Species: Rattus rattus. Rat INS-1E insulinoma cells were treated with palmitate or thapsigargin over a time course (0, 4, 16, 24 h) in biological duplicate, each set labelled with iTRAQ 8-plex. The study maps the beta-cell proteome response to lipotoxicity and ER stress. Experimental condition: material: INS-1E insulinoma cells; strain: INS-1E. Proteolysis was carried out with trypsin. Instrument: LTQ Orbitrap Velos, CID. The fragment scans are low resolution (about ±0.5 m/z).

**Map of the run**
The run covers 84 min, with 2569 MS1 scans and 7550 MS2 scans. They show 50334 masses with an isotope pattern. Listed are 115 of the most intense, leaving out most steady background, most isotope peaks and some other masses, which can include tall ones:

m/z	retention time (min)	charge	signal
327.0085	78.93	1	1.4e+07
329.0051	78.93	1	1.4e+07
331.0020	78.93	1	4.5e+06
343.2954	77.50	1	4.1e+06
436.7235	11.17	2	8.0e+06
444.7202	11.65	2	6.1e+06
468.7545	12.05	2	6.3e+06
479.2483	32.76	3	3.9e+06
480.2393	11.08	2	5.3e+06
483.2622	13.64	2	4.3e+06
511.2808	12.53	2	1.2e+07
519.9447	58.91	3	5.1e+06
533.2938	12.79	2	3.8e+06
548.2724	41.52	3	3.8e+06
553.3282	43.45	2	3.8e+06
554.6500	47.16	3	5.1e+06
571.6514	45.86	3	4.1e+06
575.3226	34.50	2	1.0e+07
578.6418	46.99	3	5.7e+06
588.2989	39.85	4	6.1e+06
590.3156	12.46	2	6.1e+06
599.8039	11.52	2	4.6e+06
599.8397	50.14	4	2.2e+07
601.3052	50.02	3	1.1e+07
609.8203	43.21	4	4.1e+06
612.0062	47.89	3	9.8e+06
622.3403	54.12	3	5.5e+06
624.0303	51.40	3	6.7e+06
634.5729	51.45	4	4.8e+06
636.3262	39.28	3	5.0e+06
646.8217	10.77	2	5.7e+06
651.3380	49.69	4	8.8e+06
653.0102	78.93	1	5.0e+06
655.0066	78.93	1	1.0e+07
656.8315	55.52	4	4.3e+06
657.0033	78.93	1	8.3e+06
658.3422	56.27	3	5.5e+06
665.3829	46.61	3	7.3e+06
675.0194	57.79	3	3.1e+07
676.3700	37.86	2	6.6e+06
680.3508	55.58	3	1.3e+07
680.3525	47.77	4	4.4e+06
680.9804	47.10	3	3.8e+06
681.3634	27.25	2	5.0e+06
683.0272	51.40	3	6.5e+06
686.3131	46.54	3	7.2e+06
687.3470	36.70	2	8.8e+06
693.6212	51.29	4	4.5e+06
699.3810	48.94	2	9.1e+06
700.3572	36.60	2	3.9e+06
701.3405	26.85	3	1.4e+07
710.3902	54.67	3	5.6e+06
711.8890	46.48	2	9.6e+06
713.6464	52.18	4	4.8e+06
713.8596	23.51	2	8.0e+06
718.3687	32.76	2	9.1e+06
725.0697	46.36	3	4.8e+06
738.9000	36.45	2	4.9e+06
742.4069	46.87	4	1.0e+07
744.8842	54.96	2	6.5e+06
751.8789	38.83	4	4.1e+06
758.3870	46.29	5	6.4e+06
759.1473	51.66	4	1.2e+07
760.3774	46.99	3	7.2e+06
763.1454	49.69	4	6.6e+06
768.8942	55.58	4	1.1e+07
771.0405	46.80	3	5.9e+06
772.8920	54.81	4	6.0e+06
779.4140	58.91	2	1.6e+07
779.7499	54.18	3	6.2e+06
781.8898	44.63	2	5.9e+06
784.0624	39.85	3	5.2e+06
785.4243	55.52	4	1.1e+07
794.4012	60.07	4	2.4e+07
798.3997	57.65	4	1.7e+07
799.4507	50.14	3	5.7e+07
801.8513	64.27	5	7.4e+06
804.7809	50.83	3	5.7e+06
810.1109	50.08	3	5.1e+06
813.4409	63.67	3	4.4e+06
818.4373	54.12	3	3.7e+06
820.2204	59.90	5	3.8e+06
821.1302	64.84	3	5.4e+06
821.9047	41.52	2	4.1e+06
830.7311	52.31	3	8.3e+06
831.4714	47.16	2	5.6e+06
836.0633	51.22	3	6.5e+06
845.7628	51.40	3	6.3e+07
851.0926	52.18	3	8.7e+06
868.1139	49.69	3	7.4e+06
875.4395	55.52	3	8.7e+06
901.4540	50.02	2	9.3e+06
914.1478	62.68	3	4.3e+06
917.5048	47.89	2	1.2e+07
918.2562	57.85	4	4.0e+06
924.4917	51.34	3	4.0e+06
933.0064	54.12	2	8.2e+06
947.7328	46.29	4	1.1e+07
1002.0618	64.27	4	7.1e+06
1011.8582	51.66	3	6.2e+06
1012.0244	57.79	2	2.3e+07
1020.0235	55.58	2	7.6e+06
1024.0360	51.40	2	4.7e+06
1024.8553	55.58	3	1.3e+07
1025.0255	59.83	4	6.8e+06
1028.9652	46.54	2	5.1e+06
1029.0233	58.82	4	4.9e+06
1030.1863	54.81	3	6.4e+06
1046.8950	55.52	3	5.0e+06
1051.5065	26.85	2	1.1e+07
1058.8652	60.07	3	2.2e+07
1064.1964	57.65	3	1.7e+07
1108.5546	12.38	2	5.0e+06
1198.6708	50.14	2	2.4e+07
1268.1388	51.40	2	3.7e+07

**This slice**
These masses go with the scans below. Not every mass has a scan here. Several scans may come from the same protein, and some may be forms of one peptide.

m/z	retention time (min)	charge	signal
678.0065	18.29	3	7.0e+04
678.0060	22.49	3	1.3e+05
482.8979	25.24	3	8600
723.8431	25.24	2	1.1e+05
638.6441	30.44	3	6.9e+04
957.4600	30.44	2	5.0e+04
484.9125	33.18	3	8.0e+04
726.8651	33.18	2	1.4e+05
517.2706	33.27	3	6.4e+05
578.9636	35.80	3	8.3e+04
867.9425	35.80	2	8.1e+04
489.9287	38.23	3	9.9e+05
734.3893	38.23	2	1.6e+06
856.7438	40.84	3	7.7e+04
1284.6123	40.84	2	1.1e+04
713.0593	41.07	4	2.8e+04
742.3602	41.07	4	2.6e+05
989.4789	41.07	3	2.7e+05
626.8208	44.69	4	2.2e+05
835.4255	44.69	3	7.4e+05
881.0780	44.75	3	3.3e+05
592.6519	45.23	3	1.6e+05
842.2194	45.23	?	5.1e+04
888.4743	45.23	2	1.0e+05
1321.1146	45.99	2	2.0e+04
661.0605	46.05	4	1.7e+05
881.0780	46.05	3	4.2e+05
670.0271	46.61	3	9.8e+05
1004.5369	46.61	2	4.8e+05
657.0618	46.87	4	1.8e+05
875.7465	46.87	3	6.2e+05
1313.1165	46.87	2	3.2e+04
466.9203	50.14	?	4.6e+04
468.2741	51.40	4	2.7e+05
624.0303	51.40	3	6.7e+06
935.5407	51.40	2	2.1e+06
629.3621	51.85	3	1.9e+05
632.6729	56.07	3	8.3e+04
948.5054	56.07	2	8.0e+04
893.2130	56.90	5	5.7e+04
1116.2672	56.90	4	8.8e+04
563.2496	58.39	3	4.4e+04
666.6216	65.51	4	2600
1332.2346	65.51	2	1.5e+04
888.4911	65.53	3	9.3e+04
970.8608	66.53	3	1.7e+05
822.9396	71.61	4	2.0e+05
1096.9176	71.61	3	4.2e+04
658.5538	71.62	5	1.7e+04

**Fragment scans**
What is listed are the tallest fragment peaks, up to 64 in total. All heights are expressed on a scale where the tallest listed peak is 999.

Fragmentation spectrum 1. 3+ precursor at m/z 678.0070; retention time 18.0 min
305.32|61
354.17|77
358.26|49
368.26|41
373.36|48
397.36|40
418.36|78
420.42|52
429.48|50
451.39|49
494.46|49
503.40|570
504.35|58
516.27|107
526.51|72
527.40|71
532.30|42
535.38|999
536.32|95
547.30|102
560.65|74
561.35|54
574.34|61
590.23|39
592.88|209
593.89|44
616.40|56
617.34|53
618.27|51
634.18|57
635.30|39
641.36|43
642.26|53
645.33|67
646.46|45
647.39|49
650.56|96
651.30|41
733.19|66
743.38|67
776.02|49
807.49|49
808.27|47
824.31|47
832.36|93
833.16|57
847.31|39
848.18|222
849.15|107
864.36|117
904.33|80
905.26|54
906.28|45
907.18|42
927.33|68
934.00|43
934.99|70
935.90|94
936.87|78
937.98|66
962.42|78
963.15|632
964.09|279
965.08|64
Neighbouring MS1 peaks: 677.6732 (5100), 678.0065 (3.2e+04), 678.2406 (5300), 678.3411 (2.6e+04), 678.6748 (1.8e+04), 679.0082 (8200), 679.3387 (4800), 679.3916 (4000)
Marked peaks:
* 535.38 = y6++
* 592.88 = y7++
* 650.56 = y8++
* 547.30 = b2
* 733.19 = b4
* 848.18 = b5
* 963.15 = b6
* 849.15 = b5 M+1
* 964.09 = b6 M+1
Top hit: (+304.21)-LEGEDDPDRSM(+31.99)K(+304.21)
Estimated probability: 85%
Could also be: n/a

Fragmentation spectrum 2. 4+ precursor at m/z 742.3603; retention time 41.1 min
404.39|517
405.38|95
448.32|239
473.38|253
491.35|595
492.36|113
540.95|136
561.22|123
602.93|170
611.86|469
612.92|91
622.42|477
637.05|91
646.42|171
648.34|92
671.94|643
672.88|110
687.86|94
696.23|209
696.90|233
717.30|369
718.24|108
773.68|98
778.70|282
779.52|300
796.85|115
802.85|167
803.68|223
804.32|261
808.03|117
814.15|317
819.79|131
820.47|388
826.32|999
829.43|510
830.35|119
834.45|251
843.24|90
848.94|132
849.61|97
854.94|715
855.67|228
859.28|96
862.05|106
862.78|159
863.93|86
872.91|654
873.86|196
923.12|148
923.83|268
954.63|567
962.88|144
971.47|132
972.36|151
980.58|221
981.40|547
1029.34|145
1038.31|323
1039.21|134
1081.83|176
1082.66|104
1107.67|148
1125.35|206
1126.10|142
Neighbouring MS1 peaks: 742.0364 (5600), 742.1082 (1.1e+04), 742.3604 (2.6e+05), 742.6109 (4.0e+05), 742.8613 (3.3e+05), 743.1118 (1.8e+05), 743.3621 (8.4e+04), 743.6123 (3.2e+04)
Marked peaks:
* 448.32 = y4
* 561.22 = y5
* 648.34 = y6
* 540.95 = y9++
* 622.42 = y10++
* 671.94 = y11++
* 829.43 = y14++
* 872.91 = y15++
* 923.83 = y16++
* 981.40 = y17++
* 1038.31 = y18++
* 826.32 = y22+++
* 404.39 = b1
* 491.35 = b2
* 717.30 = b4
* 862.78 = b14++
* 954.63 = b23+++
* 473.38 = b2-H2O
* 405.38 = b1 M+1
* 492.36 = b2 M+1
* 718.24 = b4 M+1
Top hit: (+304.21)-VSPESSDDTSTTIVYRM(+15.99)ESLGERS
Estimated probability: 99%
Could also be: n/a

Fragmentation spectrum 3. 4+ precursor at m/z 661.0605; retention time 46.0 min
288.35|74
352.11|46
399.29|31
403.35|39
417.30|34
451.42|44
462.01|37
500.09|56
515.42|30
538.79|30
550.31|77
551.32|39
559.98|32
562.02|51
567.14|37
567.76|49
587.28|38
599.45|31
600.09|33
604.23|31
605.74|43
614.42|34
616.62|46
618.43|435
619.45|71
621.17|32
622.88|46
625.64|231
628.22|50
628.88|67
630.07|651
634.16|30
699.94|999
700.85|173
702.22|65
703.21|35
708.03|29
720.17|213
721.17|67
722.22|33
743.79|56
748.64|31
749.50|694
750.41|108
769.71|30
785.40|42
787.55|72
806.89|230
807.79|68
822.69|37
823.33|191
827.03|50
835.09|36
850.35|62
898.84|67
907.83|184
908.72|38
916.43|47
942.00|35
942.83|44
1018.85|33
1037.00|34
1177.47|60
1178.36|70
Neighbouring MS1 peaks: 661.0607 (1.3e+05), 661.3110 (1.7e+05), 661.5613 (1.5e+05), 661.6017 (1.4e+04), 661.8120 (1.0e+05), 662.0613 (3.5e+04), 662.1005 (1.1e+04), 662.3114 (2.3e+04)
Marked peaks:
* 288.35 = y2
* 403.35 = y3
* 618.43 = b8++
* 699.94 = b9++
* 749.50 = b10++
* 806.89 = b11++
* 907.83 = b13++
* 1177.47 = b17++
Top hit: (+304.21)-C(+57.02)SVIRDSLYVDSDC(+57.02)TM(+31.99)DIR
Estimated probability: 85%
Could also be: n/a

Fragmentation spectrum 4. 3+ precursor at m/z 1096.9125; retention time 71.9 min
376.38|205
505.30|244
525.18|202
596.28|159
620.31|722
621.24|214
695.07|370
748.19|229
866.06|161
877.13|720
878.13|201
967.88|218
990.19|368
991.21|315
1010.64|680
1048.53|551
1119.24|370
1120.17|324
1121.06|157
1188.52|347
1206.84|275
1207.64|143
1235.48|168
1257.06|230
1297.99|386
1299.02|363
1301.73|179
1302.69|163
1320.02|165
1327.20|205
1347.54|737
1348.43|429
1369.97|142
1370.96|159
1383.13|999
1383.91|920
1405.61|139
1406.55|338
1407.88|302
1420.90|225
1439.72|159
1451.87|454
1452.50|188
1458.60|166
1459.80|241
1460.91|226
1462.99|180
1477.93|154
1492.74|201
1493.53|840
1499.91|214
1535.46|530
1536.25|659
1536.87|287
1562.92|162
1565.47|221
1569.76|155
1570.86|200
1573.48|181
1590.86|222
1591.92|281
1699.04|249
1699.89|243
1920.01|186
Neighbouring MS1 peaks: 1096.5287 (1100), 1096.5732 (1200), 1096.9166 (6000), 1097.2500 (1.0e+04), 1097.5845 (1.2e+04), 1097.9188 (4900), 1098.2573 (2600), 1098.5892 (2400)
Marked peaks:
* 525.18 = y4
* 596.28 = y5
* 695.07 = y6
* 1569.76 = y11
* 1206.84 = y19++
* 620.31 = b3
* 748.19 = b4
* 877.13 = b5
* 990.19 = b6
* 1119.24 = b7
* 1406.55 = b10
* 1297.99 = b18++
* 1347.54 = b19++
* 1383.13 = b20++
* 967.88 = b21+++
* 1010.64 = b22+++
* 621.24 = b3 M+1
* 878.13 = b5 M+1
* 1120.17 = b7 M+1
Top hit: (+304.21)-AEDQELESLSAIEAELEK(+304.21)VAHQLQ
Estimated probability: 99%
Could also be: n/a

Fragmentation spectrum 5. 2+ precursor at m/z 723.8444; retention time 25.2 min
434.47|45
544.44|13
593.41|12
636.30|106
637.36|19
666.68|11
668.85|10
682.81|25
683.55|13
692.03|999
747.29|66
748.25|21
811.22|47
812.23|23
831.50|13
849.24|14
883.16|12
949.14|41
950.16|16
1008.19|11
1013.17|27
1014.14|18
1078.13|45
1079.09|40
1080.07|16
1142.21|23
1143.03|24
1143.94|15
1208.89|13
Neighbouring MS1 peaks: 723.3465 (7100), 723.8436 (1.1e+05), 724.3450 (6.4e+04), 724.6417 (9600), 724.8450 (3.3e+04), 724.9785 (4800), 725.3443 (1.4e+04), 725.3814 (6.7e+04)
Marked peaks:
* 811.22 = y7
* 434.47 = b1
* 636.30 = b3
* 637.36 = b3 M+1
* 812.23 = y7 M+1
Top hit: (+304.21)-ESDAM(+15.99)FAAER
Estimated probability: 90%
Could also be: n/a

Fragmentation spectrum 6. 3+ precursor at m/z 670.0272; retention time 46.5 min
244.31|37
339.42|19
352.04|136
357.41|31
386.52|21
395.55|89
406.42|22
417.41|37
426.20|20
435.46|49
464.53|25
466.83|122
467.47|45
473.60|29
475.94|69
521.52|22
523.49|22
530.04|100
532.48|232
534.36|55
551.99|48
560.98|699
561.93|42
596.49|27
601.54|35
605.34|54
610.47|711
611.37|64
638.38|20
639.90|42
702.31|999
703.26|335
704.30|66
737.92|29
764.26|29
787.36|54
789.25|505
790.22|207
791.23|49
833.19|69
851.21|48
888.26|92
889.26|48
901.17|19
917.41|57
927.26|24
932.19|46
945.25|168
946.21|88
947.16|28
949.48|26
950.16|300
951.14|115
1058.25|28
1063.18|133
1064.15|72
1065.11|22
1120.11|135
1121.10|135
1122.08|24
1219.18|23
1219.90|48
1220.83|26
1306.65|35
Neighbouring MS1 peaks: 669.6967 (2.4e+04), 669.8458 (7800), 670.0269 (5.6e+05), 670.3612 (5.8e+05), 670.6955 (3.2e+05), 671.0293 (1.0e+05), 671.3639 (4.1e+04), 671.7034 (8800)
Marked peaks:
* 352.04 = y6++
* 789.25 = y7
* 395.55 = y7++
* 888.26 = y8
* 945.25 = y9
* 1058.25 = y10
* 530.04 = y10++
* 764.26 = b4
* 851.21 = b5
* 950.16 = b6
* 1063.18 = b7
* 1120.11 = b8
* 560.98 = b8++
* 610.47 = b9++
* 787.36 = b13++
* 917.41 = b15++
* 833.19 = b5-H2O
* 932.19 = b6-H2O
* 702.31 = y6 or b11++
* 790.22 = y7 M+1
* 889.26 = y8 M+1
* 946.21 = y9 M+1
* 951.14 = b6 M+1
* 1064.15 = b7 M+1
Top hit: (+304.21)-TDQDSVIGVSPAVM(+15.99)IR
Estimated probability: 99%
Could also be: n/a

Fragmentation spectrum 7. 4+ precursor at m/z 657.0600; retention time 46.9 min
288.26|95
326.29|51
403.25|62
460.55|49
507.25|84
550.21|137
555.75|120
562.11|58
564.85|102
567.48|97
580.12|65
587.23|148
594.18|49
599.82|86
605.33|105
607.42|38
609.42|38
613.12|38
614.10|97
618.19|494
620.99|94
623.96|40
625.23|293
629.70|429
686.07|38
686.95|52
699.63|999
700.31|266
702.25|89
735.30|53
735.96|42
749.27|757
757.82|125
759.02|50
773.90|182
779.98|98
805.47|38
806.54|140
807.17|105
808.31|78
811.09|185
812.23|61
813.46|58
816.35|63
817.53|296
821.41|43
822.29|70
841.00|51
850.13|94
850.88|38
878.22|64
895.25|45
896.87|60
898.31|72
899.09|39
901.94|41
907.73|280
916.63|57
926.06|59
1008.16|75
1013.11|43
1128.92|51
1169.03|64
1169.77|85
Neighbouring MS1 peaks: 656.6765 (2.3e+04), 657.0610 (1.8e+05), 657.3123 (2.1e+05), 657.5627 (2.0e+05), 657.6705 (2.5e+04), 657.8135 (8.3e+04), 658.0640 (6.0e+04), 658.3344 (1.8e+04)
Against scan 3, the neutral mass is about 16.00 Da lighter. Recurring here: scan 3's b8++, b9++, b10++, b11++, b13++, y2 and y3. Moved by the same mass, divided by the ion's charge: scan 3's b17++ to 1169.77.
Marked peaks:
* 288.26 = y2
* 403.25 = y3
* 550.21 = y4
* 811.09 = y6
* 507.25 = y8++
* 564.85 = y9++
* 614.10 = y10++
* 618.19 = b8++
* 699.63 = b9++
* 749.27 = b10++
* 807.17 = b11++
* 907.73 = b13++
* 1169.77 = b17++
* 555.75 = y9-H2O++
* 605.33 = y10-H2O++
* 812.23 = y6 M+1
Top hit: (+304.21)-C(+57.02)SVIRDSLYVDSDC(+57.02)TM(+15.99)DIR
Estimated probability: 99%
Could also be: n/a

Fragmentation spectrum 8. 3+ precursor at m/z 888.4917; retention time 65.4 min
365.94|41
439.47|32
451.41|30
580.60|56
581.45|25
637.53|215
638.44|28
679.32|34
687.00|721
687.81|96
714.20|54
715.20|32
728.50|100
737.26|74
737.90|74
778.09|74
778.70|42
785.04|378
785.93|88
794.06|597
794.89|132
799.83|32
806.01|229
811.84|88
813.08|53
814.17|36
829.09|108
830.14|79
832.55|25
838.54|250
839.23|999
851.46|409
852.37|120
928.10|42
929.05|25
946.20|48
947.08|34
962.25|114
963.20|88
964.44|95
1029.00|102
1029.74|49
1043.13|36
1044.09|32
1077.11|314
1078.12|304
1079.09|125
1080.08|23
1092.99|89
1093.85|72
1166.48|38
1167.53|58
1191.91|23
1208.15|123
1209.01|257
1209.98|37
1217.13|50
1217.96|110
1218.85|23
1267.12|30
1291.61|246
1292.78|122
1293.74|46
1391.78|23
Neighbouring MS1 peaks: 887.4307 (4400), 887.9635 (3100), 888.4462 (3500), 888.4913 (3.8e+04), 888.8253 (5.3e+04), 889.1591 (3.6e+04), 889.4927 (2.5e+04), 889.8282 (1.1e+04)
Marked peaks:
* 962.25 = y8
* 1077.11 = y9
* 1291.61 = y11
* 637.53 = b9++
* 687.00 = b10++
* 737.26 = b11++
* 794.06 = b12++
* 851.46 = b13++
* 964.44 = b15++
* 1029.00 = b16++
* 1092.99 = b17++
* 1166.48 = b18++
* 1217.13 = b19++
* 728.50 = b11-H2O++
* 785.04 = b12-H2O++
* 1208.15 = b19-H2O++
* 963.20 = y8 M+1
* 1292.78 = y11 M+1
Top hit: (+304.21)-ARVVFGPELVTLDPEEQFTVL
Estimated probability: 99%
Could also be: n/a

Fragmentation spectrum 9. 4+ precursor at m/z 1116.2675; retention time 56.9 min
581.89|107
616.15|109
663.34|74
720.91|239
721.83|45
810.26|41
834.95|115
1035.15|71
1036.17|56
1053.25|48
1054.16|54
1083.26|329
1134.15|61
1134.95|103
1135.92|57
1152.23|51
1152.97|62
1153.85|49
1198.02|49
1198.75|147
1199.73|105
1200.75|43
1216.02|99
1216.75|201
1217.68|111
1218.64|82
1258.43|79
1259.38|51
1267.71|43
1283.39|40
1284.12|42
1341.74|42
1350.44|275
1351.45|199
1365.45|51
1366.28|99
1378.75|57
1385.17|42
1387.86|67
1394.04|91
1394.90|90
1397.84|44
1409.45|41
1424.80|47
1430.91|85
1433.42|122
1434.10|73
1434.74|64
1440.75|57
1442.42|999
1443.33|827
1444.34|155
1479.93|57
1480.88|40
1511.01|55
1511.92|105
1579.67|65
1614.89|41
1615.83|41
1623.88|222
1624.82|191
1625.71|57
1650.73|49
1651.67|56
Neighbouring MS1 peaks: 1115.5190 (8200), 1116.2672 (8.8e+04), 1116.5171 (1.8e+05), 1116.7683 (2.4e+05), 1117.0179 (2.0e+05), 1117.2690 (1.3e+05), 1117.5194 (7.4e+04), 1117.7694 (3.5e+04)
Marked peaks:
* 616.15 = y4
* 581.89 = y8++
* 720.91 = y10++
* 834.95 = y12++
* 1152.97 = y18++
* 1350.44 = y22++
* 1394.04 = y23++
* 1623.88 = y27++
* 1083.26 = y27+++
* 663.34 = b4
* 810.26 = b5
* 1579.67 = b12
* 1397.84 = b24++
* 1511.92 = b26++
* 1651.67 = y12-NH3
* 1442.42 = y24++ or b11
Top hit: (+304.21)-SAAEM(+15.99)YGSVPEHPSPSPLLSSSFDLDYDFQRDYYDR
Estimated probability: 90%
Could also be: n/a

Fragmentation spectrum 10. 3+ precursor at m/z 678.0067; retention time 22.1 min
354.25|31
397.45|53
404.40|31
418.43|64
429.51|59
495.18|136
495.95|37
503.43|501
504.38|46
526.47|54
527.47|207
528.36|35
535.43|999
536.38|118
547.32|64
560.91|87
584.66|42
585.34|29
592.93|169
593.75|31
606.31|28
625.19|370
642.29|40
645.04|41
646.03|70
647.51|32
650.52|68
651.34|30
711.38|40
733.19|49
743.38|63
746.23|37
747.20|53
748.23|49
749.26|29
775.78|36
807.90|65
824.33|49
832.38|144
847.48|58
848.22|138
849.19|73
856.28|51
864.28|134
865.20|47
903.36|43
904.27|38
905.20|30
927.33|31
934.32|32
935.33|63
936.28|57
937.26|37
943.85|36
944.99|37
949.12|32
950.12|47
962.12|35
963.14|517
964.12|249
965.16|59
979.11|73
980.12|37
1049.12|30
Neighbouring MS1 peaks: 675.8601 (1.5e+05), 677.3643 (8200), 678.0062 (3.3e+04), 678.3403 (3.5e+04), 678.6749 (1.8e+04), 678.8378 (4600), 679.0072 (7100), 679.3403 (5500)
The same precursor as scan 1, but 4 min later. Recurring here: that scan's b2, b4, b5, b6, y6++ and y7++.
Marked peaks:
* 535.43 = y6++
* 592.93 = y7++
* 547.32 = b2
* 733.19 = b4
* 848.22 = b5
* 963.14 = b6
* 849.19 = b5 M+1
* 964.12 = b6 M+1
Top hit: (+304.21)-LEGEDDPDRSM(+31.99)K(+304.21)
Estimated probability: 80%
Could also be: n/a

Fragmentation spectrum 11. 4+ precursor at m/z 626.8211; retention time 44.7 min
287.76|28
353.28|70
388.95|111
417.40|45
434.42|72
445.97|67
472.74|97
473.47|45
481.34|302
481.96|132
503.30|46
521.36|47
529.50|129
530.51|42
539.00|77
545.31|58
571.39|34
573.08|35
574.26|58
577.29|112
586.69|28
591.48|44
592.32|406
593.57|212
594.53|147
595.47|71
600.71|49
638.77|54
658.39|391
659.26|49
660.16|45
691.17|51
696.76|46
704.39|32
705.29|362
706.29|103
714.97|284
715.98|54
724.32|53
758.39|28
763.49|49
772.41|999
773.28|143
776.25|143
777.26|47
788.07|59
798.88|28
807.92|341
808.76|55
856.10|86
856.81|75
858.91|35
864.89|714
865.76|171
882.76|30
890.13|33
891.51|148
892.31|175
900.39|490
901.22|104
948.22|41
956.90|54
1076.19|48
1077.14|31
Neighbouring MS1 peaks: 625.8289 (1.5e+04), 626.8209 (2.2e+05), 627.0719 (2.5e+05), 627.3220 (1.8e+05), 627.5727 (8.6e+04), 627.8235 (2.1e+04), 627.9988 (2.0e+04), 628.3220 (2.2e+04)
Marked peaks:
* 545.31 = y5
* 472.74 = y8++
* 529.50 = y9++
* 658.39 = y11++
* 714.97 = y12++
* 772.41 = y13++
* 807.92 = y14++
* 864.89 = y15++
* 577.29 = y15+++
* 900.39 = y16++
* 956.90 = y17++
* 521.36 = b2
* 592.32 = b3
* 705.29 = b4
* 776.25 = b5
* 481.34 = b7++
* 724.32 = b11++
* 858.91 = b13++
* 856.10 = y15-H2O++
* 891.51 = y16-H2O++
* 574.26 = b3-H2O
* 758.39 = b5-H2O
* 706.29 = b4 M+1
* 777.26 = b5 M+1
Top hit: (+304.21)-ESALANADLEEIRQDQGQGR
Estimated probability: 99%
Could also be: n/a

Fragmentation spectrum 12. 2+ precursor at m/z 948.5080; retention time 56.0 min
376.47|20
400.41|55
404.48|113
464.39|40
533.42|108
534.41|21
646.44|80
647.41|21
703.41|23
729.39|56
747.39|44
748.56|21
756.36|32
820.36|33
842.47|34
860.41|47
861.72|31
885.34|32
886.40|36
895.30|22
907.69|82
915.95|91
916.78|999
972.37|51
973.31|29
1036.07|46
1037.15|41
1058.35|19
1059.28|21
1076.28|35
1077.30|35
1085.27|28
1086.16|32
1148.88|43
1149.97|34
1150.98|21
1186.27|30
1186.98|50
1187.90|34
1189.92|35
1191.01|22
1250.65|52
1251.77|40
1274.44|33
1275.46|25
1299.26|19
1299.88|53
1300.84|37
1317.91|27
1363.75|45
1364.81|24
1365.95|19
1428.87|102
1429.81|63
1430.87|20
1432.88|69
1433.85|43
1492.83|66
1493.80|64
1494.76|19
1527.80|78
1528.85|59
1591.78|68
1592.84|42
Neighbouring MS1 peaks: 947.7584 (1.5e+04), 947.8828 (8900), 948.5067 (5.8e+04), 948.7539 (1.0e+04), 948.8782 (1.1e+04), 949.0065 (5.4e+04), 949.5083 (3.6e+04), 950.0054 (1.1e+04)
Marked peaks:
* 464.39 = y4
* 820.36 = y7
* 1250.65 = y11
* 1363.75 = y12
* 1492.83 = y13
* 404.48 = b1
* 533.42 = b2
* 646.44 = b3
* 1317.91 = b9
* 1432.88 = b10
* 1299.88 = b9-H2O
* 376.47 = a1
* 534.41 = b2 M+1
* 647.41 = b3 M+1
* 1251.77 = y11 M+1
* 1364.81 = y12 M+1
* 1433.85 = b10 M+1
* 1493.80 = y13 M+1
Top hit: (+304.21)-VELTLSELQDM(+15.99)AAR
Estimated probability: 99%
Could also be: n/a

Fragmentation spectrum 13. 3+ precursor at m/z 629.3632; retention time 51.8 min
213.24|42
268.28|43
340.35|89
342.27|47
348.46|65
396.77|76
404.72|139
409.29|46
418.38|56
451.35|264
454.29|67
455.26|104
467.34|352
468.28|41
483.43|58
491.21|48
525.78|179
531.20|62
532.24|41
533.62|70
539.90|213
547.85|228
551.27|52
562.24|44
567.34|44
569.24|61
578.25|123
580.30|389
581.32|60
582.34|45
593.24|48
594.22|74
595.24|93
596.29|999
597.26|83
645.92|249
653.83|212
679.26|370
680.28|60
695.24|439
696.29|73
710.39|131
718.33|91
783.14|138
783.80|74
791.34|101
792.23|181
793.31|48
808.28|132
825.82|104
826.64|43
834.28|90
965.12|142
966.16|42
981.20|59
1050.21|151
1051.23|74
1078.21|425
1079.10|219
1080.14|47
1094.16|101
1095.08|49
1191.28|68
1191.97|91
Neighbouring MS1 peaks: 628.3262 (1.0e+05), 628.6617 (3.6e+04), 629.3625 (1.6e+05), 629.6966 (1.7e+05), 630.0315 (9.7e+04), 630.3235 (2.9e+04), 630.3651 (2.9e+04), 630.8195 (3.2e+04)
Marked peaks:
* 451.35 = y1
* 580.30 = y2
* 679.26 = y3
* 340.35 = y3++
* 792.23 = y4
* 396.77 = y4++
* 531.20 = b2
* 981.20 = b6
* 491.21 = b6++
* 1094.16 = b7
* 547.85 = b7++
* 653.83 = b9++
* 718.33 = b10++
* 562.24 = y2-H2O
* 791.34 = b4-H2O
* 595.24 = b8-H2O++
* 581.32 = y2 M+1
* 680.28 = y3 M+1
* 793.31 = y4 M+1
* 1095.08 = b7 M+1
Top hit: (+304.21)-LLDM(+31.99)DGIIVEK(+304.21)
Estimated probability: 80%
Could also be: (+304.21)-LLDFERVEEK(+304.21) - 5%
Different peptides fit this precursor.

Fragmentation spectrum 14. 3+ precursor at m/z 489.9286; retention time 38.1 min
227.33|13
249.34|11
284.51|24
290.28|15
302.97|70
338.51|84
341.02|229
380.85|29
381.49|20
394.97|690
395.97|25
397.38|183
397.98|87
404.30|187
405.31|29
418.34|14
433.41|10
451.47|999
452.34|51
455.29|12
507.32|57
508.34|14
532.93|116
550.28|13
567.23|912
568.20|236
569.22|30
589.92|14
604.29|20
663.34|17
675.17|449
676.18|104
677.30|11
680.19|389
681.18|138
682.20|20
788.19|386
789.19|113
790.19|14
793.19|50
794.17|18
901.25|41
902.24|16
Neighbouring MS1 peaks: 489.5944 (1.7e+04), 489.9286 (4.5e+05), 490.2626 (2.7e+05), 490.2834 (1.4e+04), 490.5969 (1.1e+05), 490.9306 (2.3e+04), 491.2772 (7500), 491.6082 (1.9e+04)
Marked peaks:
* 404.30 = y3
* 567.23 = y4
* 680.19 = y5
* 341.02 = y5++
* 793.19 = y6
* 397.38 = y6++
* 507.32 = b2
* 675.17 = b4
* 788.19 = b5
* 394.97 = b5++
* 901.25 = b6
* 451.47 = b6++
* 532.93 = b7++
* 405.31 = y3 M+1
* 508.34 = b2 M+1
* 568.20 = y4 M+1
* 676.18 = b4 M+1
* 681.18 = y5 M+1
* 789.19 = b5 M+1
* 794.17 = y6 M+1
* 902.24 = b6 M+1
Top hit: (+304.21)-SDPAILYNDR
Estimated probability: 99%
Could also be: n/a

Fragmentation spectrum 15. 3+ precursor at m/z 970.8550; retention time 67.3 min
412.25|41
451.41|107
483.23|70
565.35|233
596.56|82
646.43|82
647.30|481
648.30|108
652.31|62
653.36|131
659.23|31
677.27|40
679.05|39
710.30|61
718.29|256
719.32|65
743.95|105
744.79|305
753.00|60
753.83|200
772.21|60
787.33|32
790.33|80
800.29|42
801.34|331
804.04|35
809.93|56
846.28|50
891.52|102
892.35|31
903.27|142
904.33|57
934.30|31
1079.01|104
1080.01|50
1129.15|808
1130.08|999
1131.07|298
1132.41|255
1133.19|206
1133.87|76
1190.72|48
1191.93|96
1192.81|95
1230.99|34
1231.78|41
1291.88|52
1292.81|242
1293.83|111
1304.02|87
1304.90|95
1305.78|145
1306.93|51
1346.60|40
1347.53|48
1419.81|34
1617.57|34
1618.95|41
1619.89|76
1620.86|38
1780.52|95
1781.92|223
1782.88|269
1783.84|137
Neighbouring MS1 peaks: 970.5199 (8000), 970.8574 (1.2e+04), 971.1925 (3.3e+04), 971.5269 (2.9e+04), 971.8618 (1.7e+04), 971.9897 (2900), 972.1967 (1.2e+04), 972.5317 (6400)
Marked peaks: none
Top hit: unknown

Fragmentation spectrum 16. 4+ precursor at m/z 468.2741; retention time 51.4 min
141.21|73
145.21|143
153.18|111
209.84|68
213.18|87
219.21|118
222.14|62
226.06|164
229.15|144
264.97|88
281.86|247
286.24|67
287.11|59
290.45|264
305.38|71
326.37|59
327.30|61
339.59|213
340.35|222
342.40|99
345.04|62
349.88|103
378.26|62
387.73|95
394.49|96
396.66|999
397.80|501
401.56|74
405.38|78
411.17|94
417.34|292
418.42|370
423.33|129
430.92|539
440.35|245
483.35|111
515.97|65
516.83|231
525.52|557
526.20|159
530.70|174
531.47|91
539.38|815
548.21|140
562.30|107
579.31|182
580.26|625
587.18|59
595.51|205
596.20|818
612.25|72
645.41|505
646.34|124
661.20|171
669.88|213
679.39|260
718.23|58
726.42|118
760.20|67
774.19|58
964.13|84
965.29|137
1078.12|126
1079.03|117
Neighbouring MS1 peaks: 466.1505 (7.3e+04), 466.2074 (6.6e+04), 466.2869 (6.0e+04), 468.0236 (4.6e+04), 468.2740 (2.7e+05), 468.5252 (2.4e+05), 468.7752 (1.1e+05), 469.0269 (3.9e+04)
Marked peaks:
* 580.26 = y2
* 679.39 = y3
* 340.35 = y3++
* 396.66 = y4++
* 539.38 = y7++
* 418.42 = b1
* 965.29 = b6
* 483.35 = b6++
* 596.20 = b8++
* 562.30 = y2-H2O
Top hit: (+304.21)-LLDM(+15.99)DGIIVEK(+304.21)
Estimated probability: 99%
Could also be: n/a

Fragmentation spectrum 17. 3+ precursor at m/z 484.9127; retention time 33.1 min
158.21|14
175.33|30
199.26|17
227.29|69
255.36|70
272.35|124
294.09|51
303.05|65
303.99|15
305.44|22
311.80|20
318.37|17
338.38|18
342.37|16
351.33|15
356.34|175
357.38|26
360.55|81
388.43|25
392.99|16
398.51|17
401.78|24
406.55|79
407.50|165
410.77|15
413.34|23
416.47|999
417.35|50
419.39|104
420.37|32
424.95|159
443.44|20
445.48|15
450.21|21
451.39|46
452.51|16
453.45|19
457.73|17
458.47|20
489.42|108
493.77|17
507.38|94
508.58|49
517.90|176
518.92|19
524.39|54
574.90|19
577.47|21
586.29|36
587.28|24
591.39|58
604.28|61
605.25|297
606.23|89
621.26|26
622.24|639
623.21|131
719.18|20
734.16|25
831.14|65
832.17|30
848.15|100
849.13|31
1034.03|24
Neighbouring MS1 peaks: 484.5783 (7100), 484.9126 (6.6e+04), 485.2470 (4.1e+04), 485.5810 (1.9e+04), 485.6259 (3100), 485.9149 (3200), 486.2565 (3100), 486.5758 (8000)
Marked peaks:
* 272.35 = y2
* 419.39 = y3
* 605.25 = y5
* 734.16 = y6
* 416.47 = y7++
* 524.39 = y9++
* 507.38 = b2
* 622.24 = b3
* 360.55 = b4++
* 424.95 = b5++
* 489.42 = b6++
* 517.90 = b7++
* 591.39 = b8++
* 407.50 = y7-H2O++
* 604.28 = b3-H2O
* 420.37 = y3 M+1
* 606.23 = y5 M+1
* 623.21 = b3 M+1
Top hit: (+304.21)-TTDPEEGFPR
Estimated probability: 99%
Could also be: n/a

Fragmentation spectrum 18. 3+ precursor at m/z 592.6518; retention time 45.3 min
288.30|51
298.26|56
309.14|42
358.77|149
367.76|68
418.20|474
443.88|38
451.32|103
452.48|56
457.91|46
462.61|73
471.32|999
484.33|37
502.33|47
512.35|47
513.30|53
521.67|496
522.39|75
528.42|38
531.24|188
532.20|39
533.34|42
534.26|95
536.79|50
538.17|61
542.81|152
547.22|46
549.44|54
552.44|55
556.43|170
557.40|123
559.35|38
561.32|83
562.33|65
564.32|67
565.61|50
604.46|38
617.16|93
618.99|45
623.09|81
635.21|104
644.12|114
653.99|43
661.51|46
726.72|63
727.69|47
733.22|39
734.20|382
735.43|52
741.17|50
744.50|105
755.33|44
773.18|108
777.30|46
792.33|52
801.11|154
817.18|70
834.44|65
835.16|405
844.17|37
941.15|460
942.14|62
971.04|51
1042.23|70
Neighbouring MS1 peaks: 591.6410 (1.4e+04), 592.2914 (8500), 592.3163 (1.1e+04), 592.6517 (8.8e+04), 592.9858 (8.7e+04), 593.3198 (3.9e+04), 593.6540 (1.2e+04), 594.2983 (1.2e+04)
Marked peaks:
* 531.24 = y4
* 644.12 = y5
* 773.18 = y6
* 844.17 = y7
* 941.15 = y8
* 471.32 = y8++
* 1042.23 = y9
* 521.67 = y9++
* 534.26 = b2
* 635.21 = b3
* 734.20 = b4
* 835.16 = b5
* 418.20 = b5++
* 623.09 = b9++
* 744.50 = b11++
* 801.11 = b12++
* 617.16 = b3-H2O
* 532.20 = y4 M+1
* 942.14 = y8 M+1
Top hit: (+304.21)-NDTVTPAELNELR
Estimated probability: 99%
Could also be: n/a

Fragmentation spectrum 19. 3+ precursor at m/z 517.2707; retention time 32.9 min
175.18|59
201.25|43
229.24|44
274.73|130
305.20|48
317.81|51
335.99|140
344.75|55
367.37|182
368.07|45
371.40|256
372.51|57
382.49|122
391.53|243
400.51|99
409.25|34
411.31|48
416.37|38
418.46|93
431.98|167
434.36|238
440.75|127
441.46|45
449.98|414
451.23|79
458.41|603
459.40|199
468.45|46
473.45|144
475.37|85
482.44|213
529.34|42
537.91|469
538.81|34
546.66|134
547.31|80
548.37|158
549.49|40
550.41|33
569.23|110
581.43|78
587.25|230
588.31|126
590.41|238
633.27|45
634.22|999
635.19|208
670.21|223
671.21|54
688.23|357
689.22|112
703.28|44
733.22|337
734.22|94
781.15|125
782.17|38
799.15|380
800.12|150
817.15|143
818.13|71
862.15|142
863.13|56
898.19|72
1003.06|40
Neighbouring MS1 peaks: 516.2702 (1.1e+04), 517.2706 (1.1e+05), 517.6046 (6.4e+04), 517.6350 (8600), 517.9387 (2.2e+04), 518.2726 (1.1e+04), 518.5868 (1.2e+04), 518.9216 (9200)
Marked peaks:
* 175.18 = y1
* 587.25 = y4
* 344.75 = y5++
* 434.36 = b1
* 862.15 = b5
* 431.98 = b5++
* 482.44 = b6++
* 546.66 = b7++
* 569.23 = y4-H2O
* 473.45 = b6-H2O++
* 688.23 = y5 or b9++
* 863.13 = b5 M+1
Top hit: (+304.21)-EEGNQTQRQR
Estimated probability: 70%
Could also be: n/a

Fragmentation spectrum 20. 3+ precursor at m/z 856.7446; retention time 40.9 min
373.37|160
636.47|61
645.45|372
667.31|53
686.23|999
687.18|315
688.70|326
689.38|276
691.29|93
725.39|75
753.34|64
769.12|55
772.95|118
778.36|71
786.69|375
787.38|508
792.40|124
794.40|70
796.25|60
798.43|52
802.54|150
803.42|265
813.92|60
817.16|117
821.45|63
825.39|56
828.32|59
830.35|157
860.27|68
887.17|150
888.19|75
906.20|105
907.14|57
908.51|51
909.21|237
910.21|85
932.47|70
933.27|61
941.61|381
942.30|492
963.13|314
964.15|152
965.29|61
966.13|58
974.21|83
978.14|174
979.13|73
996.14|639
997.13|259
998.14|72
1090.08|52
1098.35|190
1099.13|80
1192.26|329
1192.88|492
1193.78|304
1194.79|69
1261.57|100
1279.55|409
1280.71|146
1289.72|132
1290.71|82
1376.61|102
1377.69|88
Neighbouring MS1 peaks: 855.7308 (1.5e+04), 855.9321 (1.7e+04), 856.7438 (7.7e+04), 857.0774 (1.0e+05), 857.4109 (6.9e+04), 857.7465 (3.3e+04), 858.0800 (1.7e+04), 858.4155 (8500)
Marked peaks:
* 686.23 = y6
* 906.20 = y8
* 963.13 = y9
* 645.45 = y12++
* 787.38 = y15++
* 830.35 = y16++
* 887.17 = y17++
* 667.31 = b3
* 796.25 = b4
* 909.21 = b5
* 996.14 = b6
* 1279.55 = b9
* 803.42 = b12++
* 860.27 = b14++
* 942.30 = b15++
* 1098.35 = b18++
* 1261.57 = b9-H2O
* 794.40 = b12-H2O++
* 688.70 = y13++ or b10++
* 1192.26 = y11 or b8
* 1376.61 = b10 or y13
* 687.18 = y6 M+1
* 907.14 = y8 M+1
* 910.21 = b5 M+1
* 964.15 = y9 M+1
* 997.13 = b6 M+1
* 1280.71 = b9 M+1
Top hit: (+304.21)-SC(+57.02)DELSPVSPTQGGYPSEPTR
Estimated probability: 99%
Could also be: n/a

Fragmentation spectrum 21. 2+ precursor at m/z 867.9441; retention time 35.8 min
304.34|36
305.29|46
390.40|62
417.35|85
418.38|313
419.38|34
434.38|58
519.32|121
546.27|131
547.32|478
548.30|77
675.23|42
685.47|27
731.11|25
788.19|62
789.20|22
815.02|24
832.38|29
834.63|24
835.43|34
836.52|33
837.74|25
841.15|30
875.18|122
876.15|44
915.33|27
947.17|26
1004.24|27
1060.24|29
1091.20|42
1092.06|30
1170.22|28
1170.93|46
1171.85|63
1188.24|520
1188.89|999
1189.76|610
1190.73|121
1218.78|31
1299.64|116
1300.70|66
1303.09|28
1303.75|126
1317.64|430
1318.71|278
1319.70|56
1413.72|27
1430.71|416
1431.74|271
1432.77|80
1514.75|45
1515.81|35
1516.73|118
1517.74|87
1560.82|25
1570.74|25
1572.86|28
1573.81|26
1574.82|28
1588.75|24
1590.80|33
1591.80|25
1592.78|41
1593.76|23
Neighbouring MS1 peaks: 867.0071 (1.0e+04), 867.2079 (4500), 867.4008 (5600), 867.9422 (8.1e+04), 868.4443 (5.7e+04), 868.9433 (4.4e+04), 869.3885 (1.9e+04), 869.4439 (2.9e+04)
Marked peaks:
* 417.35 = y3
* 546.27 = y4
* 675.23 = y5
* 875.18 = y7
* 1188.89 = y10
* 1317.64 = y11
* 418.38 = b1
* 547.32 = b2
* 1560.82 = b11
* 1299.64 = y11-H2O
* 390.40 = a1
* 519.32 = a2
* 832.38 = a5
* 419.38 = b1 M+1
* 548.30 = b2 M+1
* 876.15 = y7 M+1
Top hit: (+304.21)-LEPSESLEENQR
Estimated probability: 99%
Could also be: n/a

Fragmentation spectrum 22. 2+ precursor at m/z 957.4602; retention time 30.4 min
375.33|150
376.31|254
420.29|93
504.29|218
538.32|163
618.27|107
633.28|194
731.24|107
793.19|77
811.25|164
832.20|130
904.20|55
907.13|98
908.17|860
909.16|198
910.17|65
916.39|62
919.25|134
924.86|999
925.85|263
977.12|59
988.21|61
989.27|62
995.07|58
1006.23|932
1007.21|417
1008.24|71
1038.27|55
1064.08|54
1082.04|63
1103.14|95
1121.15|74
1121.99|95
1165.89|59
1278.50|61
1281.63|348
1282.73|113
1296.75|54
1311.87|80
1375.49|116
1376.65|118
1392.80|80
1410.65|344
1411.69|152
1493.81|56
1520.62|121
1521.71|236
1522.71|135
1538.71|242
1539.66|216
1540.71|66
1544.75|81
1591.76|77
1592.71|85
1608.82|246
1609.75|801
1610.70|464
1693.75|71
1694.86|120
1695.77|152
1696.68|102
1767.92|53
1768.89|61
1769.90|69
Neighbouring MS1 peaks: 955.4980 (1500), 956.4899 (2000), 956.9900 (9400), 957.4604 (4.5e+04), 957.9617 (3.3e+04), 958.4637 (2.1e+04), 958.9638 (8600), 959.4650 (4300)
Marked peaks:
* 375.33 = y3
* 618.27 = y5
* 731.24 = y6
* 832.20 = y7
* 919.25 = y8
* 1006.23 = y9
* 1281.63 = y11
* 1410.65 = y12
* 1538.71 = y13
* 376.31 = b1
* 633.28 = b3
* 793.19 = b4
* 908.17 = b5
* 1296.75 = b9
* 1520.62 = y13-H2O
* 1278.50 = b9-H2O
* 1608.82 = b12-H2O
* 1609.75 = b12-NH3
* 504.29 = y4 or b2
* 1392.80 = b10-H2O or y12-H2O
* 1521.71 = b11-H2O or y13-NH3
* 909.16 = b5 M+1
* 1007.21 = y9 M+1
* 1282.73 = y11 M+1
* 1411.69 = y12 M+1
* 1610.70 = b12-NH3 M+1
Top hit: (+304.21)-AQEC(+57.02)DSSTLNESIR
Estimated probability: 99%
Could also be: n/a

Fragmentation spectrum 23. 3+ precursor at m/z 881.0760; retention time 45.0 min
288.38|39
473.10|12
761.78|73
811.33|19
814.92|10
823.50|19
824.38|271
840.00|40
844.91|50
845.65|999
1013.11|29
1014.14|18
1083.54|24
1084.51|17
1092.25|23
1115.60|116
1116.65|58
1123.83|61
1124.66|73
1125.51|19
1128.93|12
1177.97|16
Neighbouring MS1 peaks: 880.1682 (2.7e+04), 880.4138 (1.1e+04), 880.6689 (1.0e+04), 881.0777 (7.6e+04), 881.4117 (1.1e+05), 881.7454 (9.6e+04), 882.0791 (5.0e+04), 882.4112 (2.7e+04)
Marked peaks:
* 288.38 = y2
Top hit: (+304.21)-C(+57.02)SVIRDSLYVDSDC(+57.02)TM(+31.99)DIR
Estimated probability: 30%
Could also be: n/a

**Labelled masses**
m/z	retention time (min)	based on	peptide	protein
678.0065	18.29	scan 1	(+304.21)-LEGEDDPDRSM(+31.99)K(+304.21)	Chga
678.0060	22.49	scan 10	(+304.21)-LEGEDDPDRSM(+31.99)K(+304.21) (uncertain)	Chga, if the peptide is right
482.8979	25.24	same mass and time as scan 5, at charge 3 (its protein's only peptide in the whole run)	(+304.21)-ESDAM(+15.99)FAAER	Hgs (rests on one peptide)
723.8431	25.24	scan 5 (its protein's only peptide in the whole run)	(+304.21)-ESDAM(+15.99)FAAER	Hgs (rests on one peptide)
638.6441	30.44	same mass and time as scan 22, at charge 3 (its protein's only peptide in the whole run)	(+304.21)-AQEC(+57.02)DSSTLNESIR	Yipf6 (rests on one peptide)
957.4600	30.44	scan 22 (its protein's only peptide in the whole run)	(+304.21)-AQEC(+57.02)DSSTLNESIR	Yipf6 (rests on one peptide)
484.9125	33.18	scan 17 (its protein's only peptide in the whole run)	(+304.21)-TTDPEEGFPR	Nfatc1 (rests on one peptide)
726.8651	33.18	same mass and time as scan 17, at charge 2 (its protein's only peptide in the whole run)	(+304.21)-TTDPEEGFPR	Nfatc1 (rests on one peptide)
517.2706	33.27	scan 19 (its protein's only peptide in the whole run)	(+304.21)-EEGNQTQRQR (uncertain)	Rptn, if the peptide is right (rests on one peptide)
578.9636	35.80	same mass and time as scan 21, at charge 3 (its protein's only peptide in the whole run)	(+304.21)-LEPSESLEENQR	Nf1 (rests on one peptide)
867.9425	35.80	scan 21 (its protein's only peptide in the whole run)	(+304.21)-LEPSESLEENQR	Nf1 (rests on one peptide)
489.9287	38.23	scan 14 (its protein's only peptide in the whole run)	(+304.21)-SDPAILYNDR	Pde1c (rests on one peptide)
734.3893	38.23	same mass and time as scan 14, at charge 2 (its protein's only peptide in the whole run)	(+304.21)-SDPAILYNDR	Pde1c (rests on one peptide)
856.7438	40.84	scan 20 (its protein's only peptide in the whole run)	(+304.21)-SC(+57.02)DELSPVSPTQGGYPSEPTR	Tanc2 (rests on one peptide)
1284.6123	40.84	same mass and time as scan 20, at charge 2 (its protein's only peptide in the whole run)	(+304.21)-SC(+57.02)DELSPVSPTQGGYPSEPTR	Tanc2 (rests on one peptide)
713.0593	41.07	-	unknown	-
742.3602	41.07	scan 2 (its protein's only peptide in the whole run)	(+304.21)-VSPESSDDTSTTIVYRM(+15.99)ESLGERS	Gls (rests on one peptide)
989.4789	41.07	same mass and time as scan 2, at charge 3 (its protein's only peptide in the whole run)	(+304.21)-VSPESSDDTSTTIVYRM(+15.99)ESLGERS	Gls (rests on one peptide)
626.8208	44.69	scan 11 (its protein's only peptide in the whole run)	(+304.21)-ESALANADLEEIRQDQGQGR	Rbm34 (rests on one peptide)
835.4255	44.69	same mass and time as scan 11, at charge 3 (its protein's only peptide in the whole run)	(+304.21)-ESALANADLEEIRQDQGQGR	Rbm34 (rests on one peptide)
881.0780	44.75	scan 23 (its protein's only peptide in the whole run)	(+304.21)-C(+57.02)SVIRDSLYVDSDC(+57.02)TM(+31.99)DIR (only a guess)	Pfn2, if the peptide is right (rests on one peptide)
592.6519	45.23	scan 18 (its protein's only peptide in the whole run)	(+304.21)-NDTVTPAELNELR	Pi4ka (rests on one peptide)
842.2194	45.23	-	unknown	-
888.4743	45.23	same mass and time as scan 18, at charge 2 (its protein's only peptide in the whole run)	(+304.21)-NDTVTPAELNELR	Pi4ka (rests on one peptide)
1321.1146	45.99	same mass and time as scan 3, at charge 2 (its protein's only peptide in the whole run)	(+304.21)-C(+57.02)SVIRDSLYVDSDC(+57.02)TM(+31.99)DIR	Pfn2 (rests on one peptide)
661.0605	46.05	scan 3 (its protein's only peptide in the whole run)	(+304.21)-C(+57.02)SVIRDSLYVDSDC(+57.02)TM(+31.99)DIR	Pfn2 (rests on one peptide)
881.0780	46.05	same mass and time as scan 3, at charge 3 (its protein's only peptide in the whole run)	(+304.21)-C(+57.02)SVIRDSLYVDSDC(+57.02)TM(+31.99)DIR	Pfn2 (rests on one peptide)
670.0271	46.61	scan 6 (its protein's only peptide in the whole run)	(+304.21)-TDQDSVIGVSPAVM(+15.99)IR	Madd (rests on one peptide)
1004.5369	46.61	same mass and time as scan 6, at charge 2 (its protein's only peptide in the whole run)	(+304.21)-TDQDSVIGVSPAVM(+15.99)IR	Madd (rests on one peptide)
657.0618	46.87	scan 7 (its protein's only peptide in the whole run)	(+304.21)-C(+57.02)SVIRDSLYVDSDC(+57.02)TM(+15.99)DIR	Pfn2 (rests on one peptide)
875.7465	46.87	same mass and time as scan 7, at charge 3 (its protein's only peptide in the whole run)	(+304.21)-C(+57.02)SVIRDSLYVDSDC(+57.02)TM(+15.99)DIR	Pfn2 (rests on one peptide)
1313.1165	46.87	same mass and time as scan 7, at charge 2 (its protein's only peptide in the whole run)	(+304.21)-C(+57.02)SVIRDSLYVDSDC(+57.02)TM(+15.99)DIR	Pfn2 (rests on one peptide)
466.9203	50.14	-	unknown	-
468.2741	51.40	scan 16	(+304.21)-LLDM(+15.99)DGIIVEK(+304.21)	Eif3a
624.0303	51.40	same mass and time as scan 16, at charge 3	(+304.21)-LLDM(+15.99)DGIIVEK(+304.21)	Eif3a
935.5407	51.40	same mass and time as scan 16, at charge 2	(+304.21)-LLDM(+15.99)DGIIVEK(+304.21)	Eif3a
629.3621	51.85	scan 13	(+304.21)-LLDM(+31.99)DGIIVEK(+304.21) (uncertain)	Eif3a, if the peptide is right
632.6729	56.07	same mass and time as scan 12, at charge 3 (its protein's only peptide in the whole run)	(+304.21)-VELTLSELQDM(+15.99)AAR	Ppp1r13b (rests on one peptide)
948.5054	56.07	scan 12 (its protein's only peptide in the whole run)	(+304.21)-VELTLSELQDM(+15.99)AAR	Ppp1r13b (rests on one peptide)
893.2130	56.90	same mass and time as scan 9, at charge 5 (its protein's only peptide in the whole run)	(+304.21)-SAAEM(+15.99)YGSVPEHPSPSPLLSSSFDLDYDFQRDYYDR	Hnrnpc (rests on one peptide)
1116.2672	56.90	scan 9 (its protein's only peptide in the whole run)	(+304.21)-SAAEM(+15.99)YGSVPEHPSPSPLLSSSFDLDYDFQRDYYDR	Hnrnpc (rests on one peptide)
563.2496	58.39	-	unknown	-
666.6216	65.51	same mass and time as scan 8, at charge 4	(+304.21)-ARVVFGPELVTLDPEEQFTVL	Mvp
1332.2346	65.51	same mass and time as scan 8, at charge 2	(+304.21)-ARVVFGPELVTLDPEEQFTVL	Mvp
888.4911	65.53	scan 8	(+304.21)-ARVVFGPELVTLDPEEQFTVL	Mvp
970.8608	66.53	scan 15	unknown	-
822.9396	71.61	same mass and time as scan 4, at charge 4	(+304.21)-AEDQELESLSAIEAELEK(+304.21)VAHQLQ	Chga
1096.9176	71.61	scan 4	(+304.21)-AEDQELESLSAIEAELEK(+304.21)VAHQLQ	Chga
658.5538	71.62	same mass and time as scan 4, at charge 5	(+304.21)-AEDQELESLSAIEAELEK(+304.21)VAHQLQ	Chga

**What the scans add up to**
- Scans 1 and 4: 2 peptides of Chromogranin-A (Chga, P10354, Rattus norvegicus). These scans cover residues 377-388 and 438-461 of its 466 residues. Scan 10 may belong here too.